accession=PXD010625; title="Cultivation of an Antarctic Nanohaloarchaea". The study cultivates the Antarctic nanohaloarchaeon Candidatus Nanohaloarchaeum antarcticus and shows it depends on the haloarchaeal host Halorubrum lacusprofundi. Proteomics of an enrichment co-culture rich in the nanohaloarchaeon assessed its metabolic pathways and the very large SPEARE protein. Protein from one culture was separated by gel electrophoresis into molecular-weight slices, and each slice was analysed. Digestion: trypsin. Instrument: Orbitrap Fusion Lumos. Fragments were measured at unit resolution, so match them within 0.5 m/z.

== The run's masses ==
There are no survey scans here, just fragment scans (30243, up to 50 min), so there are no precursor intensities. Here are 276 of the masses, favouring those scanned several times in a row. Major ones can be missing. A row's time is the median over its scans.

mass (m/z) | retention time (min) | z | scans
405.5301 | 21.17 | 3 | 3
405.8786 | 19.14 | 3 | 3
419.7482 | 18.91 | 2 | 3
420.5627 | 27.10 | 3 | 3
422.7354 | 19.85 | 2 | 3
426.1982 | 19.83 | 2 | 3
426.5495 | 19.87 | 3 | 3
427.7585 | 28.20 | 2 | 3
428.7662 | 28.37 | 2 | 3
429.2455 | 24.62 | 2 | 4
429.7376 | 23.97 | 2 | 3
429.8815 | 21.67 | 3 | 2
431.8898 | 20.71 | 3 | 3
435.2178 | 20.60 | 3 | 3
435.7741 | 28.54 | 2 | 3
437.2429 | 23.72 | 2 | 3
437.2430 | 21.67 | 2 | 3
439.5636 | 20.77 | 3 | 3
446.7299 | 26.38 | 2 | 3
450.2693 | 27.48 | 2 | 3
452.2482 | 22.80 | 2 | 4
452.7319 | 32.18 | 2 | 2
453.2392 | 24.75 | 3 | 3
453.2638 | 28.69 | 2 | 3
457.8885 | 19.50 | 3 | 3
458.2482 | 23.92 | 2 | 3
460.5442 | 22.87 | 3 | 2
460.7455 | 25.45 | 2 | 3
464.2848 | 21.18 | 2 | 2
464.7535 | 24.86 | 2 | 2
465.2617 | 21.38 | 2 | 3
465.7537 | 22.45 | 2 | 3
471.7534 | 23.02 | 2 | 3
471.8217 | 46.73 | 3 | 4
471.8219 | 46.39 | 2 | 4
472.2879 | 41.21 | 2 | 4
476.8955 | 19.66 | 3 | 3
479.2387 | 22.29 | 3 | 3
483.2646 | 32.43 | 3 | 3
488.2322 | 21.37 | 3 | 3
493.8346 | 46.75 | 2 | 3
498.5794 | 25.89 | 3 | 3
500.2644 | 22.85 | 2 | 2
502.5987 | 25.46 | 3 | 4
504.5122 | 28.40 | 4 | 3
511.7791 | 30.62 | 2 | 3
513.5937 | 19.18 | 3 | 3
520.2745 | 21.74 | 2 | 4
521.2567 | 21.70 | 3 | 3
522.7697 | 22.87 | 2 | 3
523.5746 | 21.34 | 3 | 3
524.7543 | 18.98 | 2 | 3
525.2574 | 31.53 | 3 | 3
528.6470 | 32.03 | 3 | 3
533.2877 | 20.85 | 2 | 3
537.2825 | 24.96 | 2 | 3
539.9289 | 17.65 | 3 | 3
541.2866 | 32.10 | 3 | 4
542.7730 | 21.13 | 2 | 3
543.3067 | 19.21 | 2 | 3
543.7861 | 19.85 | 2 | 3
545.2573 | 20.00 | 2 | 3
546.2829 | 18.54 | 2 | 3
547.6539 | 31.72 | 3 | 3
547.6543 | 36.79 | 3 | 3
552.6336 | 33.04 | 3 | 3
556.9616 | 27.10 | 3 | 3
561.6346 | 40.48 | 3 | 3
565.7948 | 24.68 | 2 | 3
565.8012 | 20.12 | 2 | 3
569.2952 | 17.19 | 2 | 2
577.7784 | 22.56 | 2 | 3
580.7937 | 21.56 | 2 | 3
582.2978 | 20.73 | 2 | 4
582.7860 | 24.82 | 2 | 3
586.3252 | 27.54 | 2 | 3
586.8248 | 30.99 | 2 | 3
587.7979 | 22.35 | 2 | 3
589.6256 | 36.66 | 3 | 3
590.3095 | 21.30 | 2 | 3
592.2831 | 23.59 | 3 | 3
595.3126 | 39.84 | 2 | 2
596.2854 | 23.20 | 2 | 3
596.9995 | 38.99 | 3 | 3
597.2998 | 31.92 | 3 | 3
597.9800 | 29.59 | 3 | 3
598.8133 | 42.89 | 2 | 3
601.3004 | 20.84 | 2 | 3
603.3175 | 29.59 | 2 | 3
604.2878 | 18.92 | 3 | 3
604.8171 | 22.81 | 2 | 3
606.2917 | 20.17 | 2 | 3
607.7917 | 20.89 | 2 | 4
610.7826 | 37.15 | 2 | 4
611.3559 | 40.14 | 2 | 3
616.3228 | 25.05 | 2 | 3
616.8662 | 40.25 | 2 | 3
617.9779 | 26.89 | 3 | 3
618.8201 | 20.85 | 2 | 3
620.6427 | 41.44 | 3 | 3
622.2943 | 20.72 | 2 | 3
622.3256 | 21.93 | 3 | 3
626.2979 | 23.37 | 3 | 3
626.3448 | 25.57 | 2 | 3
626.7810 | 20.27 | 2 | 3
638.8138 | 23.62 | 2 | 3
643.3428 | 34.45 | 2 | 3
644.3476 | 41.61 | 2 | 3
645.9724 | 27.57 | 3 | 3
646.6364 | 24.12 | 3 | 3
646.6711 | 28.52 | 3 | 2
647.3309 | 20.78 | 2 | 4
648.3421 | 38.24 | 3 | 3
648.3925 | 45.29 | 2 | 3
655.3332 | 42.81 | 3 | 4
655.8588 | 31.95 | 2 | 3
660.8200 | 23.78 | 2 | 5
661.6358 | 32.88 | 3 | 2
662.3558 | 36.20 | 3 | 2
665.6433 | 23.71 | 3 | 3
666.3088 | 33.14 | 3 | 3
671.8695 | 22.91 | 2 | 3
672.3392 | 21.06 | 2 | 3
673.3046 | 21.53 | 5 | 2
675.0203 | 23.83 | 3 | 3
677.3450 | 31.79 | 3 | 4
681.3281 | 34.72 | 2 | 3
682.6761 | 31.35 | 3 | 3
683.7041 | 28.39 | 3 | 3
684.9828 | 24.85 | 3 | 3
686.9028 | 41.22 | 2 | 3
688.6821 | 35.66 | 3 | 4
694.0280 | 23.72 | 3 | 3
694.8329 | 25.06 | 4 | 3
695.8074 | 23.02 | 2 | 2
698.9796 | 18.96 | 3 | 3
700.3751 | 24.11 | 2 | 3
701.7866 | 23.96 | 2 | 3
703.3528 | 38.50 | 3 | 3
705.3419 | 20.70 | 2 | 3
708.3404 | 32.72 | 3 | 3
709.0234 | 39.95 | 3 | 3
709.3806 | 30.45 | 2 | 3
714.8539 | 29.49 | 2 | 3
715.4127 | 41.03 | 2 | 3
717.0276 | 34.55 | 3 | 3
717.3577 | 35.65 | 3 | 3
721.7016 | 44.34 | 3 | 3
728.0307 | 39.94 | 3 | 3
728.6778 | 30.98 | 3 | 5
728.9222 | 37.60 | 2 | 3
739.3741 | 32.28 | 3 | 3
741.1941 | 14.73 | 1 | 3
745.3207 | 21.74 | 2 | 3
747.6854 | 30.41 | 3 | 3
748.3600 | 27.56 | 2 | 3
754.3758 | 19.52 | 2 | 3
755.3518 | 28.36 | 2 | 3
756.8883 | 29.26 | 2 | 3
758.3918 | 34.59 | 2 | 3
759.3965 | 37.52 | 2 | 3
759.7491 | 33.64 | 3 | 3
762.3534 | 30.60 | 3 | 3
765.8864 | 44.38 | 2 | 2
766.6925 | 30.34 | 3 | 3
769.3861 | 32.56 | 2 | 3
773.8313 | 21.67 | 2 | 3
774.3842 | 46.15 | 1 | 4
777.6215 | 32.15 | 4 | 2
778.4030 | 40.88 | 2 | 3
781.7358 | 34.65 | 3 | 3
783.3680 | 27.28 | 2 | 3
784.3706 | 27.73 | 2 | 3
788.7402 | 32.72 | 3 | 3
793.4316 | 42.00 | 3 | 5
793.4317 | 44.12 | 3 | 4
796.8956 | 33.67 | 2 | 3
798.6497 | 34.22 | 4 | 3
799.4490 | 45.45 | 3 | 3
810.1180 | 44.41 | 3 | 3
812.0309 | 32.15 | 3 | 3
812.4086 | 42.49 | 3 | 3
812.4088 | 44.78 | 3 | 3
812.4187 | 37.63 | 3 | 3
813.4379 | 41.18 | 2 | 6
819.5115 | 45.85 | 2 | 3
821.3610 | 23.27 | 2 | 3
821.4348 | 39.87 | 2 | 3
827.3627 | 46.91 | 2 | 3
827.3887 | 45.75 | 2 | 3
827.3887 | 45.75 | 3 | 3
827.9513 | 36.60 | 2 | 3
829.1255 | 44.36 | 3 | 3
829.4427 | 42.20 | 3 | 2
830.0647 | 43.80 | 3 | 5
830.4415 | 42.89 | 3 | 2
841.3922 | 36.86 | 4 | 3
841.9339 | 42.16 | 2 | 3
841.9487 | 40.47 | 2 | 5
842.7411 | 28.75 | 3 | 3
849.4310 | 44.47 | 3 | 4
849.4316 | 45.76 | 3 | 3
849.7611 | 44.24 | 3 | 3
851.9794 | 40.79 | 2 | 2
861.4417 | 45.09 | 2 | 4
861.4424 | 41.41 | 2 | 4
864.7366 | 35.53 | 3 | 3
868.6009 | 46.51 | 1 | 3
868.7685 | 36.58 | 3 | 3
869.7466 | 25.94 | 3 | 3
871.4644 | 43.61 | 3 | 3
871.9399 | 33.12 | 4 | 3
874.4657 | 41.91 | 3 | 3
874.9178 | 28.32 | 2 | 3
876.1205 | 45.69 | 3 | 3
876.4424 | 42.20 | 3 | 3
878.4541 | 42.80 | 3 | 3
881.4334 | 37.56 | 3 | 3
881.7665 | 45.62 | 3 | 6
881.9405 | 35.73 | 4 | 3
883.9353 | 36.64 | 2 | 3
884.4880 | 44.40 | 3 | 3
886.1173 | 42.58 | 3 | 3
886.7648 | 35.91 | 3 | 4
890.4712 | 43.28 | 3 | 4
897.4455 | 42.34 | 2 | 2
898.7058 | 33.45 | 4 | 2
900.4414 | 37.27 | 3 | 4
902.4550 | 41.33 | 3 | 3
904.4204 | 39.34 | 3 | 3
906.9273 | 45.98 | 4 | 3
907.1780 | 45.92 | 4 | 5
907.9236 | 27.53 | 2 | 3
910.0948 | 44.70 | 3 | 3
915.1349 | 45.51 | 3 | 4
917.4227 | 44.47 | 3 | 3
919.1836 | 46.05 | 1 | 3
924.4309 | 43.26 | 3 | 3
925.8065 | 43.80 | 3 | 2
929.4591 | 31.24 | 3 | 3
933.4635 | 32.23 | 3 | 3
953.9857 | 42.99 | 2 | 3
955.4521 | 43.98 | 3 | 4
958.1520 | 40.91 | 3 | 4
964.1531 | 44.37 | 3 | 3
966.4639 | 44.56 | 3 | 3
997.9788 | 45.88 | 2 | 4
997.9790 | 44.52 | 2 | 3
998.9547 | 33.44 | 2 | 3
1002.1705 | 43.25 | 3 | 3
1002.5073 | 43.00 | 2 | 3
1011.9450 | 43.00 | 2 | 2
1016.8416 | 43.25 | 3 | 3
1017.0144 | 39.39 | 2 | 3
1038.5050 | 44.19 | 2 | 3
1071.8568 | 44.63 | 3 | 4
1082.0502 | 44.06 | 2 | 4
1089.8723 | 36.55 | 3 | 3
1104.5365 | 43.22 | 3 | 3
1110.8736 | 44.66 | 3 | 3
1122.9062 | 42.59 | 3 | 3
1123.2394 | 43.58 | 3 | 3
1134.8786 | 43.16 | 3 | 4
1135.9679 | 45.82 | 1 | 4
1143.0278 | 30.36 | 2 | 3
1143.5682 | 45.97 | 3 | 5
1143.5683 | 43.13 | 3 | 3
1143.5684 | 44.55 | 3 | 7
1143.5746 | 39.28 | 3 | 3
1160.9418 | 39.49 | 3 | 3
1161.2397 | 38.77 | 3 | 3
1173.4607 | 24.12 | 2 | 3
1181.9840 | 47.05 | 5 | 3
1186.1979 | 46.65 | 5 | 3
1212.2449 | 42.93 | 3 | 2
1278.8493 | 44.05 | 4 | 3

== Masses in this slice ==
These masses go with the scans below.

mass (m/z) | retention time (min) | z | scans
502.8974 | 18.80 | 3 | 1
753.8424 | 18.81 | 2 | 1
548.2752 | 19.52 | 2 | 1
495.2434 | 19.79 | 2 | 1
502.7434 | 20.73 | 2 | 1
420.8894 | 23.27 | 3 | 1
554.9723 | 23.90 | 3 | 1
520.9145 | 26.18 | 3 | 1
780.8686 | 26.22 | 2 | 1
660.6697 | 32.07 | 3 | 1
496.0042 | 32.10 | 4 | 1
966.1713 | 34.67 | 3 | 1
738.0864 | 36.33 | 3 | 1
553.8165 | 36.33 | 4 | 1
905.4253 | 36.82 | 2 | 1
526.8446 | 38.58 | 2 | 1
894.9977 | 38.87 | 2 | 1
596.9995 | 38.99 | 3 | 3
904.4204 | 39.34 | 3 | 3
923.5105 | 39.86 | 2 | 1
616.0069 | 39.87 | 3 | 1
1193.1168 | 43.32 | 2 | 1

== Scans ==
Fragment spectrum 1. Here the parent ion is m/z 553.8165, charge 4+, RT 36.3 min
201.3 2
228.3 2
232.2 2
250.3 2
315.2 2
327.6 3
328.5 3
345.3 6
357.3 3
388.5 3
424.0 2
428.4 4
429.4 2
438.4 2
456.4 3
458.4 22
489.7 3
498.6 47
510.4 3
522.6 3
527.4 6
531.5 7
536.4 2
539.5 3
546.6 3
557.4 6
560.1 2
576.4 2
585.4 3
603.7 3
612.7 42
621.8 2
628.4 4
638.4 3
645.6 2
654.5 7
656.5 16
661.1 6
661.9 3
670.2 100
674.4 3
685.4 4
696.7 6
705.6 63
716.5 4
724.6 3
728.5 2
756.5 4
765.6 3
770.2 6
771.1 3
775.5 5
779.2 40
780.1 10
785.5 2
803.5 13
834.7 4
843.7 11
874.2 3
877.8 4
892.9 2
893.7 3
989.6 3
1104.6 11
Peak annotations: 232.2 y2, 345.3 y3, 458.4 y4, 557.4 y5, 654.5 y6, 498.6 y9++, 612.7 y11++, 670.2 y12++, 705.6 y13++, 779.2 y14++, 843.7 y15++, 228.3 b2, 315.2 b3, 428.4 b4, 527.4 b5, 656.5 b6, 803.5 b7, 989.6 b9, 1104.6 b10, 539.5 y5-H2O, 510.4 b5-NH3, 785.5 b7-H2O
First choice: VKSLVEFADDIGRQPVLLGR (99%)

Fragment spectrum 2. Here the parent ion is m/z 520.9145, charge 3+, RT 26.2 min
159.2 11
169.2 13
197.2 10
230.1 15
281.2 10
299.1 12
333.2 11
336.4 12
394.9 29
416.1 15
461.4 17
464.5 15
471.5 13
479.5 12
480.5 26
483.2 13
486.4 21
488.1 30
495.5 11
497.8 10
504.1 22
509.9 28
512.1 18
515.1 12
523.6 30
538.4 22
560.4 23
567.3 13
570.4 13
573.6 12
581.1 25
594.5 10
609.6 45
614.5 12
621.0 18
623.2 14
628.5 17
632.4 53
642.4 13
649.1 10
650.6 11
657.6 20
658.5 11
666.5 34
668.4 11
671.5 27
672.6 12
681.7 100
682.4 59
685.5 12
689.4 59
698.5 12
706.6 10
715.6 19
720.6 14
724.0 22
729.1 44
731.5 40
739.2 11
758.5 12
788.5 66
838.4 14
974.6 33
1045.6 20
Peak annotations: 333.2 y3, 461.4 y4, 560.4 y5, 689.4 y6, 788.5 y7, 394.9 y7++, 974.6 y8, 488.1 y8++, 1045.6 y9, 523.6 y9++, 581.1 y10++, 609.6 y11++, 666.5 y12++, 724.0 y13++, 230.1 b2, 159.2 immonium W
First choice: NDNGDAWVEVKGEK (99%)

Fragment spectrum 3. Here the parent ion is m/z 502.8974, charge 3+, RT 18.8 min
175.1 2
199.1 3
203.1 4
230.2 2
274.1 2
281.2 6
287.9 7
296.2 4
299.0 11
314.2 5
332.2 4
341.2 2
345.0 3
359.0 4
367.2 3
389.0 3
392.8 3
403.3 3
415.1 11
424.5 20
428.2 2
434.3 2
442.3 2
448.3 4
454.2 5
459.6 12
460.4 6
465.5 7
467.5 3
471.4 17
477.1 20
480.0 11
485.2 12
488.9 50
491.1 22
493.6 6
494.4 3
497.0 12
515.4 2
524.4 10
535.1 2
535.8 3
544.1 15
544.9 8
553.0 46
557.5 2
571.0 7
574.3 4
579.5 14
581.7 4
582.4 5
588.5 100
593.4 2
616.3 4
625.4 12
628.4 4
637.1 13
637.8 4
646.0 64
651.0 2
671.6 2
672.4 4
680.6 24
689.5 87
Peak annotations: 574.3 y4, 424.5 y7++, 488.9 y8++, 553.0 y9++, 588.5 y10++, 646.0 y11++, 332.2 b3, 480.0 y8-H2O++, 689.5 y12++ or y5, 497.0 precursor-H2O+++
First choice: (+42.01)-SSDAQEASDDRRK (99%)

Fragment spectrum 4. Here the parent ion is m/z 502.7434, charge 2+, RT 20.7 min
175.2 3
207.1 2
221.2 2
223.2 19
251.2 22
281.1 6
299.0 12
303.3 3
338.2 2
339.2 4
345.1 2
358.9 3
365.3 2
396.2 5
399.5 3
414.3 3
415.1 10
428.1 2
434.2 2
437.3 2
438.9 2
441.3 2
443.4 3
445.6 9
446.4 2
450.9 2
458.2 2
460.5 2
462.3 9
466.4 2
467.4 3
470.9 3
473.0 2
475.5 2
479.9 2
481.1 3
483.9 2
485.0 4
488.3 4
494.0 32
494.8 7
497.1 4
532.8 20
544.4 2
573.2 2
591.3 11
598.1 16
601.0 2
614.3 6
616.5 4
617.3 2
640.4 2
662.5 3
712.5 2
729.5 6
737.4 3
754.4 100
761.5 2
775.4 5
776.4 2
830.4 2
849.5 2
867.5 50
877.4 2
Peak annotations: 175.2 y1, 462.3 y4, 591.3 y5, 754.4 y6, 867.5 y7, 251.2 b2, 414.3 b3, 830.4 b7, 573.2 y5-H2O, 737.4 y6-NH3, 849.5 y7-H2O, 396.2 b3-H2O, 223.2 a2, 494.0 precursor-H2O++
First choice: HLYETGER (99%)

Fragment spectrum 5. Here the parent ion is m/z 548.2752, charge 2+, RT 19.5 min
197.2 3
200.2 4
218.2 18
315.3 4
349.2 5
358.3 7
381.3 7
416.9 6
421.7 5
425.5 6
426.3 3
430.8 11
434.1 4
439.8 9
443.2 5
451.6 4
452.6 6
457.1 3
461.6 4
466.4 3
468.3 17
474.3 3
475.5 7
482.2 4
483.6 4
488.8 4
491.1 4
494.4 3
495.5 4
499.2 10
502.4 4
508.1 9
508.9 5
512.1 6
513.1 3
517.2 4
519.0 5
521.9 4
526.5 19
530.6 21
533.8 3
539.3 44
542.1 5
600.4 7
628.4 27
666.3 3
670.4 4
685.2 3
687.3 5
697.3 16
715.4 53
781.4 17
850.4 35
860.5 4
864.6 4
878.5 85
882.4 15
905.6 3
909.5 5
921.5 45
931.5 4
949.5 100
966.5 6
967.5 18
Peak annotations: 218.2 y2, 381.3 y3, 468.3 y4, 781.4 y7, 882.4 y8, 315.3 b3, 499.2 b5, 628.4 b6, 715.4 b7, 878.5 b8, 439.8 b8++, 949.5 b9, 200.2 y2-H2O, 197.2 b2-NH3, 482.2 b5-NH3, 697.3 b7-H2O, 860.5 b8-H2O, 430.8 b8-H2O++, 931.5 b9-H2O, 600.4 a6, 850.4 a8, 921.5 a9, 539.3 precursor-H2O++
First choice: GRTPSESYAK (99%)

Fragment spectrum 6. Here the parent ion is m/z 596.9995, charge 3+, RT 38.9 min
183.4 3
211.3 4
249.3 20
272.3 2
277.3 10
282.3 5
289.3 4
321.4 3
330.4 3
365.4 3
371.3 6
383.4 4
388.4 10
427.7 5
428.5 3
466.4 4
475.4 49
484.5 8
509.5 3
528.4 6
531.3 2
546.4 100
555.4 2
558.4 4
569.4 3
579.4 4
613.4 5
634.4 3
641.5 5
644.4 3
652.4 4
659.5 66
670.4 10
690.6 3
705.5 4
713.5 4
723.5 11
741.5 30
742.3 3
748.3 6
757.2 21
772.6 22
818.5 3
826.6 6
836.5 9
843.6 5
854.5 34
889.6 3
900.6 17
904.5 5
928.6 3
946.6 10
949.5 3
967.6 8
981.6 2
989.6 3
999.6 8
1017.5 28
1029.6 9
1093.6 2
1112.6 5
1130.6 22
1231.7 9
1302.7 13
Peak annotations: 289.3 y2, 388.4 y3, 475.4 y4, 546.4 y5, 659.5 y6, 772.6 y7, 843.6 y8, 900.6 y9, 1029.6 y10, 1231.7 y12, 1302.7 y13, 757.2 y15++, 277.3 b2, 558.4 b5, 889.6 b8, 946.6 b9, 1017.5 b10, 509.5 b10++, 371.3 y3-NH3, 528.4 y5-H2O, 826.6 y8-NH3, 928.6 b9-H2O, 999.6 b10-H2O, 613.4 b12-H2O++, 249.3 a2, 1130.6 y11 or b11
First choice: YLPLATTEGALLASVNR (99%)

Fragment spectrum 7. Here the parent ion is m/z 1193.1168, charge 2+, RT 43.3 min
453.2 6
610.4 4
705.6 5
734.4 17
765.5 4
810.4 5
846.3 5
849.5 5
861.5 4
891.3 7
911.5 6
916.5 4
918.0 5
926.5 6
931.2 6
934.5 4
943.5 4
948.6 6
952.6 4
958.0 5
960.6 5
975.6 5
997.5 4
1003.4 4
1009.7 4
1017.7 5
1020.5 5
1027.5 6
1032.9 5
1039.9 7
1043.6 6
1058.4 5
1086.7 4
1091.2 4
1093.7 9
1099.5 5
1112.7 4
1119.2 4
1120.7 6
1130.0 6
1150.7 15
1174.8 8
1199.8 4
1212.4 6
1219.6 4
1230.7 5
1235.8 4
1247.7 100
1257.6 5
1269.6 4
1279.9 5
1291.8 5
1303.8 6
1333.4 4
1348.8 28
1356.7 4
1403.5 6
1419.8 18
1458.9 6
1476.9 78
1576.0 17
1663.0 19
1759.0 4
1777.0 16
Peak annotations: 734.4 y6, 849.5 y7, 1093.7 y9, 1150.7 y10, 1247.7 y11, 1348.8 y12, 1419.8 y13, 1476.9 y14, 1576.0 y15, 1663.0 y16, 1777.0 y17, 810.4 b7, 1235.8 b12, 1230.7 y11-NH3, 1458.9 y14-H2O, 1759.0 y17-H2O, 948.6 b9-H2O, 1020.5 b10-NH3, 1120.7 b11-H2O, 453.2 a4
First choice: LGFYQNSVGATPGPFDSFLVLR (99%)

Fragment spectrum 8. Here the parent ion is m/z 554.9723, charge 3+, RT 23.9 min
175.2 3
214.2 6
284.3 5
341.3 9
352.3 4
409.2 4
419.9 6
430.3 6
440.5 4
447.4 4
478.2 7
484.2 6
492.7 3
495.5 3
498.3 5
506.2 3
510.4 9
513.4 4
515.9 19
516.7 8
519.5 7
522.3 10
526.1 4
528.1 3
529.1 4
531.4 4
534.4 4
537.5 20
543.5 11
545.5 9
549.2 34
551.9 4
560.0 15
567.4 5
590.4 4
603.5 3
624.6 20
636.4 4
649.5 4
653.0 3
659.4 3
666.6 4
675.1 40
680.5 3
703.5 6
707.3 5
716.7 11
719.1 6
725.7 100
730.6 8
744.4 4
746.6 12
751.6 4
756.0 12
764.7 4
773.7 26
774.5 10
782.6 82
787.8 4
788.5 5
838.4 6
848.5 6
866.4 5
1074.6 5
Peak annotations: 175.2 y1, 430.3 y4, 567.4 y5, 680.5 y6, 751.6 y7, 848.5 y8, 560.0 y10++, 624.6 y11++, 675.1 y12++, 725.7 y13++, 782.6 y14++, 522.3 y14+++, 214.2 b2, 659.4 b6, 653.0 b12++, 716.7 y13-H2O++, 773.7 y14-H2O++ or y14-NH3++
First choice: VNTTENRPALHAALR (99%)

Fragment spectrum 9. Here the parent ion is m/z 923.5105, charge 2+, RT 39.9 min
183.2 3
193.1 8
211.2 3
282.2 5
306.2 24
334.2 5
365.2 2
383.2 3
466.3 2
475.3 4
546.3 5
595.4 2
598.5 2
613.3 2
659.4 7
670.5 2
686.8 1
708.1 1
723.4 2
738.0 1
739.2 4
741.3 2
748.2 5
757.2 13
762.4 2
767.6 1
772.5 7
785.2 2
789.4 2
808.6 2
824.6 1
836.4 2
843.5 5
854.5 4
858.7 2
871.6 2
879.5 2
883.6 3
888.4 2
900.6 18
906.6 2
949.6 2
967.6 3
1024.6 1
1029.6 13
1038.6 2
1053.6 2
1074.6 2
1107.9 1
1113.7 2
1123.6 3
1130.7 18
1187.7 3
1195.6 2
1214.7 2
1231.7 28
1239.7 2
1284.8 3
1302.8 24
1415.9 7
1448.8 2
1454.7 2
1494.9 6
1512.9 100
Against scan 6, the neutral mass is about 57.03 Da heavier. Recurring here: that scan's y6, y7, y8, y9, y10, y12, y13 and y15++. Moved by the same mass: scan 6's b2 to 334.2, b10 to 1074.6.
Peak annotations: 475.3 y4, 546.3 y5, 659.4 y6, 772.5 y7, 843.5 y8, 900.6 y9, 1029.6 y10, 1130.7 y11, 1231.7 y12, 1302.8 y13, 1415.9 y14, 1512.9 y15, 757.2 y15++, 334.2 b2, 1074.6 b10, 1187.7 b11, 883.6 y9-NH3, 1214.7 y12-NH3, 1284.8 y13-H2O, 1494.9 y15-H2O, 193.1 a1, 306.2 a2, 789.4 a7
First choice: (+57.02)-YLPLATTEGALLASVNR (55%)

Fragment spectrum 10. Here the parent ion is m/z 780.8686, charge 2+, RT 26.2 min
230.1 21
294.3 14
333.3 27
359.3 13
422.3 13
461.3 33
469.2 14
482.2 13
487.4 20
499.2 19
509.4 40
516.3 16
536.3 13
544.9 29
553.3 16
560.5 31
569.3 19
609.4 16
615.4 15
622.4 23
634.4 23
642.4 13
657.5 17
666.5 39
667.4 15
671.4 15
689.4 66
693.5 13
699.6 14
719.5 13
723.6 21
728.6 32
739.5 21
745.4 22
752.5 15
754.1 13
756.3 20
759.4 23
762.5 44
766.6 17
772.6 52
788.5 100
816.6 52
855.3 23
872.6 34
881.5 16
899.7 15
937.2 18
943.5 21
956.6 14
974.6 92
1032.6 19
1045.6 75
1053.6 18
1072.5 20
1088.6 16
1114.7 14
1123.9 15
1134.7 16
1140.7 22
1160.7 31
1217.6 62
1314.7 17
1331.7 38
Same neutral mass as scan 2, at another charge and at about the same time. The peaks in common include scan 2's y4, y5, y6, y7, y8, y9, y11++ and y12++.
Peak annotations: 333.3 y3, 461.3 y4, 560.5 y5, 689.4 y6, 788.5 y7, 974.6 y8, 1045.6 y9, 1160.7 y10, 1217.6 y11, 609.4 y11++, 1331.7 y12, 666.5 y12++, 230.1 b2, 516.3 b5, 671.4 y6-H2O, 956.6 y8-H2O, 1314.7 y12-NH3, 499.2 b5-NH3, 569.3 b6-H2O, 756.3 b7-NH3, 855.3 b8-NH3, 745.4 a7, 1072.5 a10
First choice: NDNGDAWVEVKGEK (99%)

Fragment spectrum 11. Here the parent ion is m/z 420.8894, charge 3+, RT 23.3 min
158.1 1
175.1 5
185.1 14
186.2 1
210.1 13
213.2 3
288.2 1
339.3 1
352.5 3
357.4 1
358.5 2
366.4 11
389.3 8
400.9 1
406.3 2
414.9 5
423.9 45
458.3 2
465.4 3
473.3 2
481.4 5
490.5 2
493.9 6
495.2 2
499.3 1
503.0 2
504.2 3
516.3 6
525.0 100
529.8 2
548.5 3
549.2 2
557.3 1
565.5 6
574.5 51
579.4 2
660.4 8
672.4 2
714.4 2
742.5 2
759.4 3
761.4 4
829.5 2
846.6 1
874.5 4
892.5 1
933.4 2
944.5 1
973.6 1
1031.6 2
Peak annotations: 175.1 y1, 389.3 y3, 504.2 y4, 366.4 y6++, 423.9 y7++, 481.4 y8++, 525.0 y9++, 574.5 y10++, 213.2 b2, 714.4 y6-NH3, 829.5 y7-NH3, 185.1 a2
First choice: LVSDDRADTLR (99%)

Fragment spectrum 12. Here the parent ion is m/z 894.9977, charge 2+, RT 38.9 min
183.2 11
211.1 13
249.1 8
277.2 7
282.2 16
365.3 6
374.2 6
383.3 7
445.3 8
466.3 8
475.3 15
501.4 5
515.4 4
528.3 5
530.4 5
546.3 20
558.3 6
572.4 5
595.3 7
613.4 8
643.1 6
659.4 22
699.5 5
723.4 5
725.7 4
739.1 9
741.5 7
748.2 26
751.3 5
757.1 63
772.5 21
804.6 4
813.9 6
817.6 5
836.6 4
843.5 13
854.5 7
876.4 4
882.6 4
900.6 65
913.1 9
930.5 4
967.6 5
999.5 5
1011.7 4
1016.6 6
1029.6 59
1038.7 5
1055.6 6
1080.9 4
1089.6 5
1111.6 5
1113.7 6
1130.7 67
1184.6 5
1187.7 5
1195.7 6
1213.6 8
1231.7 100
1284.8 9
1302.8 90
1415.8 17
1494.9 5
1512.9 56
Same neutral mass as scan 6, in a different charge state and at about the same time. The peaks in common include that scan's y5, y7, y8, y9, y10, y12, y13 and y15++.
Peak annotations: 475.3 y4, 546.3 y5, 772.5 y7, 843.5 y8, 900.6 y9, 1029.6 y10, 515.4 y10++, 1130.7 y11, 1231.7 y12, 1302.8 y13, 1415.8 y14, 1512.9 y15, 757.1 y15++, 277.2 b2, 374.2 b3, 558.3 b5, 528.3 y5-H2O, 882.6 y9-H2O, 1011.7 y10-H2O, 1213.6 y12-H2O, 1284.8 y13-H2O, 1494.9 y15-H2O, 748.2 y15-H2O++, 999.5 b10-H2O, 249.1 a2, 530.4 a5, 659.4 y6 or b6
First choice: YLPLATTEGALLASVNR (99%)

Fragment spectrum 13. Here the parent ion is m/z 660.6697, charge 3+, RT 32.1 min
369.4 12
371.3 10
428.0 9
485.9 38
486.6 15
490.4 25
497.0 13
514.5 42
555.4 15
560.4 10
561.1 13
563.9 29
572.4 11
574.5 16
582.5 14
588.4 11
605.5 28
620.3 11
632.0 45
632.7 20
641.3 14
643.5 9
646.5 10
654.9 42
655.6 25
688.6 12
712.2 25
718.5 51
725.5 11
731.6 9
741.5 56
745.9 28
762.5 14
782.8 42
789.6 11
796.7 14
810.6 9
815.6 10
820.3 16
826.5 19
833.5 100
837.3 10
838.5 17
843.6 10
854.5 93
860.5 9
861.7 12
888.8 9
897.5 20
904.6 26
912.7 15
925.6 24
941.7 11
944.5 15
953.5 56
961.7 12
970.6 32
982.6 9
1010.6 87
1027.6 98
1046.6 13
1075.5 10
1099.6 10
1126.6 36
Peak annotations: 490.4 y4, 605.5 y5, 718.5 y6, 833.5 y7, 970.6 y8, 485.9 y8++, 1027.6 y9, 514.5 y9++, 1126.6 y10, 563.9 y10++, 912.7 y16++, 555.4 b5, 741.5 b6, 854.5 b7, 428.0 b7++, 953.5 b8, 1010.6 b9, 574.5 b10++, 632.0 b11++, 688.6 b12++, 745.9 b13++, 796.7 b14++, 588.4 y5-NH3, 826.5 a7, 371.3 y3-H2O or b6++, 654.9 precursor-H2O+++
First choice: RPDEGWLVGHDIDTTLR (99%)

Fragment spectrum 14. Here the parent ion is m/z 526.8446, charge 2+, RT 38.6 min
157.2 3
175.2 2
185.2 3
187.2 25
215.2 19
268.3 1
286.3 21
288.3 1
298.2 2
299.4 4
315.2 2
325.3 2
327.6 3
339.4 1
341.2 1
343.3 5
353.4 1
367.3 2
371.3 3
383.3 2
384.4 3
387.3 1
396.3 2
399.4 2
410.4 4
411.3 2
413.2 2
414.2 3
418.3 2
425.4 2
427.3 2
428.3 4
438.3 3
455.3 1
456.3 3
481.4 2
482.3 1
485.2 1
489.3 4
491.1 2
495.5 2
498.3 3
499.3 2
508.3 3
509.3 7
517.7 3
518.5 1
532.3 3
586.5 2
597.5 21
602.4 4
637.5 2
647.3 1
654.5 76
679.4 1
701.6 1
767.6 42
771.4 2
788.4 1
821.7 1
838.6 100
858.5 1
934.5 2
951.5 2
Peak annotations: 597.5 y5, 299.4 y5++, 654.5 y6, 767.6 y7, 384.4 y7++, 838.6 y8, 215.2 b2, 286.3 b3, 399.4 b4, 456.3 b5, 157.2 y1-H2O, 438.3 b5-H2O, 187.2 a2, 371.3 a4, 428.3 a5
First choice: TLAIGPLVLR (99%)

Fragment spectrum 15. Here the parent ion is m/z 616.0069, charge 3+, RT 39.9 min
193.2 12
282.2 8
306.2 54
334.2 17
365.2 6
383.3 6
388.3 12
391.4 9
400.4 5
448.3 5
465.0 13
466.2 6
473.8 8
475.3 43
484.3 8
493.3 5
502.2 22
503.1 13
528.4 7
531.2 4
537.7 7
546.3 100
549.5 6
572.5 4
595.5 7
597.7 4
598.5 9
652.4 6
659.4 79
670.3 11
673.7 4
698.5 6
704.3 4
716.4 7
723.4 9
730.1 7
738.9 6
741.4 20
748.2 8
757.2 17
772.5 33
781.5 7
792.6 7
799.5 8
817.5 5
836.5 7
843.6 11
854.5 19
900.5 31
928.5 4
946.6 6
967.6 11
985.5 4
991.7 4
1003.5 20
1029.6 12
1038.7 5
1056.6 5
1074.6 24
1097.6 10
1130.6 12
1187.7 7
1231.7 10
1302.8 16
Against scan 12, the neutral mass is about 57.02 Da heavier. Shared peaks include scan 12's y7, y8, y9, y10, y11, y12, y13 and y15++. Shifted by that mass: that scan's b2 to 334.2.
Peak annotations: 388.3 y3, 475.3 y4, 546.3 y5, 659.4 y6, 772.5 y7, 843.6 y8, 900.5 y9, 1029.6 y10, 1130.6 y11, 1231.7 y12, 1302.8 y13, 757.2 y15++, 334.2 b2, 716.4 b6, 817.5 b7, 946.6 b8, 473.8 b8++, 1003.5 b9, 502.2 b9++, 1074.6 b10, 1187.7 b11, 730.1 b14++, 836.5 b16++, 528.4 y5-H2O, 698.5 b6-H2O, 799.5 b7-H2O, 928.5 b8-H2O, 465.0 b8-H2O++, 985.5 b9-H2O, 493.3 b9-H2O++, 1056.6 b10-H2O, 193.2 a1, 306.2 a2
First choice: (+57.02)-YLPLATTEGALLASVNR (55%)

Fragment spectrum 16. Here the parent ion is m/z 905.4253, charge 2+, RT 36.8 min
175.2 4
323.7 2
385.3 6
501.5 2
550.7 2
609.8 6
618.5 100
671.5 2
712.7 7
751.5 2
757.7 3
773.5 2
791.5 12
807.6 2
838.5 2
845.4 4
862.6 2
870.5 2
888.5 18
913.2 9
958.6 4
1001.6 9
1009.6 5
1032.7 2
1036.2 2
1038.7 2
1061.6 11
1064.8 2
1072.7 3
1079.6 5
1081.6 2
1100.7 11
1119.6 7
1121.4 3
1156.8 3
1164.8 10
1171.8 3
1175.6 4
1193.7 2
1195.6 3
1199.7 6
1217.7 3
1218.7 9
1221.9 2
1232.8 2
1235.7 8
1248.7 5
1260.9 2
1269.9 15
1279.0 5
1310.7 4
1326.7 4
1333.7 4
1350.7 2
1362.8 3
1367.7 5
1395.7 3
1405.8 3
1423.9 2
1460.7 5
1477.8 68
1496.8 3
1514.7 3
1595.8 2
Peak annotations: no ion series assigned
First choice: no confident match

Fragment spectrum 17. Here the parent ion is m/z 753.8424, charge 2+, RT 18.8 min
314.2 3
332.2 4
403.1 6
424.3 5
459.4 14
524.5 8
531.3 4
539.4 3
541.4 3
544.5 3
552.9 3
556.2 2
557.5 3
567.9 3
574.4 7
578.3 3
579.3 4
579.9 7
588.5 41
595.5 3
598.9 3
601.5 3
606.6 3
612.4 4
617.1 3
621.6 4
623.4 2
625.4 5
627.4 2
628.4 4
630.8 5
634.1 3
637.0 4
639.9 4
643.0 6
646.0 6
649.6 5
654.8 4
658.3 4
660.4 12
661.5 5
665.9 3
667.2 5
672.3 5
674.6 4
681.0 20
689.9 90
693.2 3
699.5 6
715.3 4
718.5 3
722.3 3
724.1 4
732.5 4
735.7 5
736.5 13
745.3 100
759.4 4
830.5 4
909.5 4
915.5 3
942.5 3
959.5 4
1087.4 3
The same neutral mass as scan 3, at another charge and at about the same time. The peaks in common include scan 3's b3, y4 and y10++.
Peak annotations: 459.4 y3, 574.4 y4, 588.5 y10++, 332.2 b3, 403.1 b4, 531.3 b5, 660.4 b6, 759.4 y6-NH3, 830.5 y7-NH3, 959.5 y8-NH3, 314.2 b3-H2O, 745.3 precursor-H2O++, 661.5 b6 isotope
First choice: (+42.01)-SSDAQEASDDRRK (99%)

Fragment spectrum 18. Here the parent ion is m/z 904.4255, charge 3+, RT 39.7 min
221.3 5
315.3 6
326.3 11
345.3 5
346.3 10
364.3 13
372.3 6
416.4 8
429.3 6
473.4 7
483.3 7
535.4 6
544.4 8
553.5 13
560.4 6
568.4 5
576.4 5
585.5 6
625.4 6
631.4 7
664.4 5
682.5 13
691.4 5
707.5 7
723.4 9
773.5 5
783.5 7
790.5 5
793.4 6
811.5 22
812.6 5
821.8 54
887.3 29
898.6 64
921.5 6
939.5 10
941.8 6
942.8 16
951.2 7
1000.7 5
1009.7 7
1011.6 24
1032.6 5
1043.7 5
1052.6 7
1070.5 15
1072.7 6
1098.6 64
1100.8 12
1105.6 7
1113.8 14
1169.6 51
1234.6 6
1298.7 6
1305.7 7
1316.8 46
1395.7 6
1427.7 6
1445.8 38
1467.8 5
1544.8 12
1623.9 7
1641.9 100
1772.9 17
Peak annotations: 345.3 y3, 416.4 y4, 553.5 y5, 682.5 y6, 811.5 y7, 898.6 y8, 1011.6 y9, 1098.6 y10, 1169.6 y11, 585.5 y11++, 1316.8 y12, 1445.8 y13, 723.4 y13++, 1544.8 y14, 1641.9 y15, 821.8 y15++, 1772.9 y16, 887.3 y16++, 1072.7 y19++, 364.3 b3, 568.4 b5, 625.4 b6, 939.5 b8, 1070.5 b9, 1395.7 b12, 535.4 y5-H2O, 664.4 y6-H2O, 1298.7 y12-H2O, 1623.9 y15-H2O, 346.3 b3-H2O, 921.5 b8-H2O, 1052.6 b9-H2O, 221.3 a2
First choice: FTDFGGWQMPVEFASISEEHAAVR (99%)

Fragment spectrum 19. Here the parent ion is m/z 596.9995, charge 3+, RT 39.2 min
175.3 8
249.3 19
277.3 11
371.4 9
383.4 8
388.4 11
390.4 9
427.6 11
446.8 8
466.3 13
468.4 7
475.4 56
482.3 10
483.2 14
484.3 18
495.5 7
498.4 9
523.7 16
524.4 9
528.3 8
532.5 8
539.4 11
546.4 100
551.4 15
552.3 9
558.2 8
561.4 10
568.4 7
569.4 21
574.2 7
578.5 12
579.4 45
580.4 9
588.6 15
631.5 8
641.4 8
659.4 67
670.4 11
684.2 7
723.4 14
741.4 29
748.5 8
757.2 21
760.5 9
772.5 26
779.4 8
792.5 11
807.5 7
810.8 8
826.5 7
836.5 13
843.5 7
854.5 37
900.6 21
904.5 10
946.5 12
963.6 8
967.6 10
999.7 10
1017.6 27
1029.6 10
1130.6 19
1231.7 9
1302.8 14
The same precursor as scan 6 and at about the same time. Shared peaks include that scan's y5, y7, y8, y9, y10, y12, y13 and y15++.
Peak annotations: 175.3 y1, 388.4 y3, 475.4 y4, 546.4 y5, 772.5 y7, 843.5 y8, 900.6 y9, 1029.6 y10, 1231.7 y12, 1302.8 y13, 757.2 y15++, 277.3 b2, 760.5 b7, 946.5 b9, 1017.6 b10, 528.3 y5-H2O, 826.5 y8-NH3, 249.3 a2, 641.4 b6-H2O or y6-H2O, 659.4 y6 or b6, 1130.6 y11 or b11
First choice: YLPLATTEGALLASVNR (99%)

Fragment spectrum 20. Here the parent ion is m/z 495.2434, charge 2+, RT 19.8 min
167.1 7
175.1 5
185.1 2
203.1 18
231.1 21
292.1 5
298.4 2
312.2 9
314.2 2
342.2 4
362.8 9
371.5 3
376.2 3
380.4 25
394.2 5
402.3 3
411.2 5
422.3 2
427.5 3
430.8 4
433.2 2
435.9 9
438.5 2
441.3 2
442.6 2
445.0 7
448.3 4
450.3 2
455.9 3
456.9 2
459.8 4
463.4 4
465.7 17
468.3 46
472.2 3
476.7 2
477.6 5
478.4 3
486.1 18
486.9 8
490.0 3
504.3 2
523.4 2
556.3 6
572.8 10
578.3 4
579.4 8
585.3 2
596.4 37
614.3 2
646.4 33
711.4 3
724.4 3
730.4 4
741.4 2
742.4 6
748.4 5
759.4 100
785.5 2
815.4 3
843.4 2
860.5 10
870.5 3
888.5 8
Peak annotations: 175.1 y1, 312.2 y2, 411.2 y3, 468.3 y4, 596.4 y5, 759.4 y6, 380.4 y6++, 888.5 y7, 231.1 b2, 815.4 b7, 450.3 y4-H2O, 578.3 y5-H2O, 741.4 y6-H2O, 742.4 y6-NH3, 870.5 y7-H2O, 435.9 y7-H2O++, 376.2 b3-H2O, 504.3 b4-H2O, 203.1 a2, 486.1 precursor-H2O++
First choice: TEYQGVHR (99%)

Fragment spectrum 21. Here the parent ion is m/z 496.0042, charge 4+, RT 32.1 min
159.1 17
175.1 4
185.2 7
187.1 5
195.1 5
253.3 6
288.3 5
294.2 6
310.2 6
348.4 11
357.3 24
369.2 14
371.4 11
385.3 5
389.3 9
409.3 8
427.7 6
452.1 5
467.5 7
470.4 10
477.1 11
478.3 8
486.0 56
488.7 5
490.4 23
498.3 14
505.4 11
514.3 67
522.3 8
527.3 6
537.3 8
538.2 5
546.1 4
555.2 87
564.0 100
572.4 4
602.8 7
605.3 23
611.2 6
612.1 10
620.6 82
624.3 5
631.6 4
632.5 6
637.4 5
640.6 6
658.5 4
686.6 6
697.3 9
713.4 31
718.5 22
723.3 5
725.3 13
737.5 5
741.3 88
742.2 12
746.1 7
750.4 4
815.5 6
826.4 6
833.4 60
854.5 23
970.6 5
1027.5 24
Peak annotations: 175.1 y1, 288.3 y2, 389.3 y3, 195.1 y3++, 490.4 y4, 605.3 y5, 718.5 y6, 833.4 y7, 970.6 y8, 486.0 y8++, 1027.5 y9, 514.3 y9++, 564.0 y10++, 620.6 y11++, 713.4 y12++, 369.2 b3, 185.2 b3++, 498.3 b4, 555.2 b5, 741.3 b6, 854.5 b7, 427.7 b7++, 746.1 b13++, 815.5 y7-H2O, 505.4 y9-H2O++, 537.3 b5-H2O, 723.3 b6-H2O, 527.3 a5, 826.4 a7, 371.4 b6++ or y3-H2O, 159.1 immonium W, 742.2 b6 isotope
First choice: RPDEGWLVGHDIDTTLR via the M+1 peak (99%)

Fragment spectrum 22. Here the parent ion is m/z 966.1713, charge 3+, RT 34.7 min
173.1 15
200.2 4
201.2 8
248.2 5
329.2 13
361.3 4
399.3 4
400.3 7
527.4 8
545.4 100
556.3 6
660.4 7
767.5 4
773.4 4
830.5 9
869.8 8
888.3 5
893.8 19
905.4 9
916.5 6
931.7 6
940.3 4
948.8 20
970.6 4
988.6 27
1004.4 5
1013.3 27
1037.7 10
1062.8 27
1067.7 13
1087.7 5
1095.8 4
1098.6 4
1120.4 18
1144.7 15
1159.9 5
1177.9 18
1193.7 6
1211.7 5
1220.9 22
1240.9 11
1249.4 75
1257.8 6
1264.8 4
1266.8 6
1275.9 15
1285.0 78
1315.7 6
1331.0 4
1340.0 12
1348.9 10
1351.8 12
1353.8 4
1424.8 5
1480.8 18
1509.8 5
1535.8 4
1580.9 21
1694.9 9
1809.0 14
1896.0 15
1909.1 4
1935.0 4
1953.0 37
Peak annotations: 248.2 y2, 361.3 y3, 545.4 y5, 660.4 y6, 830.5 y8, 931.7 y9, 988.6 y10, 1087.7 y11, 1144.7 y12, 1257.8 y13, 869.8 y18++, 1809.0 y19, 1896.0 y20, 948.8 y20++, 1013.3 y21++, 1120.4 y23++, 1220.9 y25++, 1249.4 y26++, 1285.0 y27++, 1348.9 y28++, 201.2 b2, 329.2 b3, 400.3 b4, 1315.7 b13, 1909.1 b20, 970.6 y10-H2O, 1353.8 y14-NH3, 1211.7 y25-H2O++, 1275.9 y27-H2O++, 1340.0 y28-H2O++, 1509.8 b16-NH3, 173.1 a2, 893.8 y28-H2O+++ or y28-NH3+++, 905.4 b19++ or y19++, 1062.8 y22++ or b23++
First choice: SLQAGSNDVESARPGGLLGVGTGLDPSLTK (99%)

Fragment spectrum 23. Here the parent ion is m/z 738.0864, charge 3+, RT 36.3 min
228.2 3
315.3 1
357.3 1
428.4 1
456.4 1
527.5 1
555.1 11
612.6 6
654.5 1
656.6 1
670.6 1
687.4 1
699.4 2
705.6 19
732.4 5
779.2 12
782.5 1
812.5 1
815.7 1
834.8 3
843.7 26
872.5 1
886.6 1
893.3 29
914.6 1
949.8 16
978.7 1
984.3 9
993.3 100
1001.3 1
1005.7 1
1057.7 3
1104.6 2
Same neutral mass as scan 1, at another charge and at about the same time. The peaks in common include scan 1's b2, b3, b4, b10, y11++, y13++, y14++ and y15++.
Peak annotations: 555.1 y10++, 612.6 y11++, 705.6 y13++, 779.2 y14++, 843.7 y15++, 893.3 y16++, 949.8 y17++, 993.3 y18++, 228.2 b2, 315.3 b3, 428.4 b4, 1104.6 b10, 834.8 y15-H2O++, 984.3 y18-H2O++, 732.4 precursor-H2O+++
First choice: VKSLVEFADDIGRQPVLLGR (99%)

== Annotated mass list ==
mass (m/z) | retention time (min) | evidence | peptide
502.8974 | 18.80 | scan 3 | (+42.01)-SSDAQEASDDRRK
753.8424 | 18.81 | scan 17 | (+42.01)-SSDAQEASDDRRK
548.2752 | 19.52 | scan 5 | GRTPSESYAK
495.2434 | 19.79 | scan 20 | TEYQGVHR
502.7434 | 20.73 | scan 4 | HLYETGER
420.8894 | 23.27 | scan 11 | LVSDDRADTLR
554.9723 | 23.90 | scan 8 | VNTTENRPALHAALR
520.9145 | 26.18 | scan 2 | NDNGDAWVEVKGEK
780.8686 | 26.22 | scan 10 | NDNGDAWVEVKGEK
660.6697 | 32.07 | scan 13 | RPDEGWLVGHDIDTTLR
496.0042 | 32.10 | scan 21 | RPDEGWLVGHDIDTTLR via the M+1 peak
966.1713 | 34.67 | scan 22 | SLQAGSNDVESARPGGLLGVGTGLDPSLTK
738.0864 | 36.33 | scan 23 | VKSLVEFADDIGRQPVLLGR
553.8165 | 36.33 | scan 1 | VKSLVEFADDIGRQPVLLGR
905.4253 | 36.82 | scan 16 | unassigned
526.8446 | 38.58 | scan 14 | TLAIGPLVLR
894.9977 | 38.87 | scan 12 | YLPLATTEGALLASVNR
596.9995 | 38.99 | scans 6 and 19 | YLPLATTEGALLASVNR
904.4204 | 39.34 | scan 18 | FTDFGGWQMPVEFASISEEHAAVR
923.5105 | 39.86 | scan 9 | (+57.02)-YLPLATTEGALLASVNR (uncertain)
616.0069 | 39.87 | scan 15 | (+57.02)-YLPLATTEGALLASVNR (uncertain)
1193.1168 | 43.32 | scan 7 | LGFYQNSVGATPGPFDSFLVLR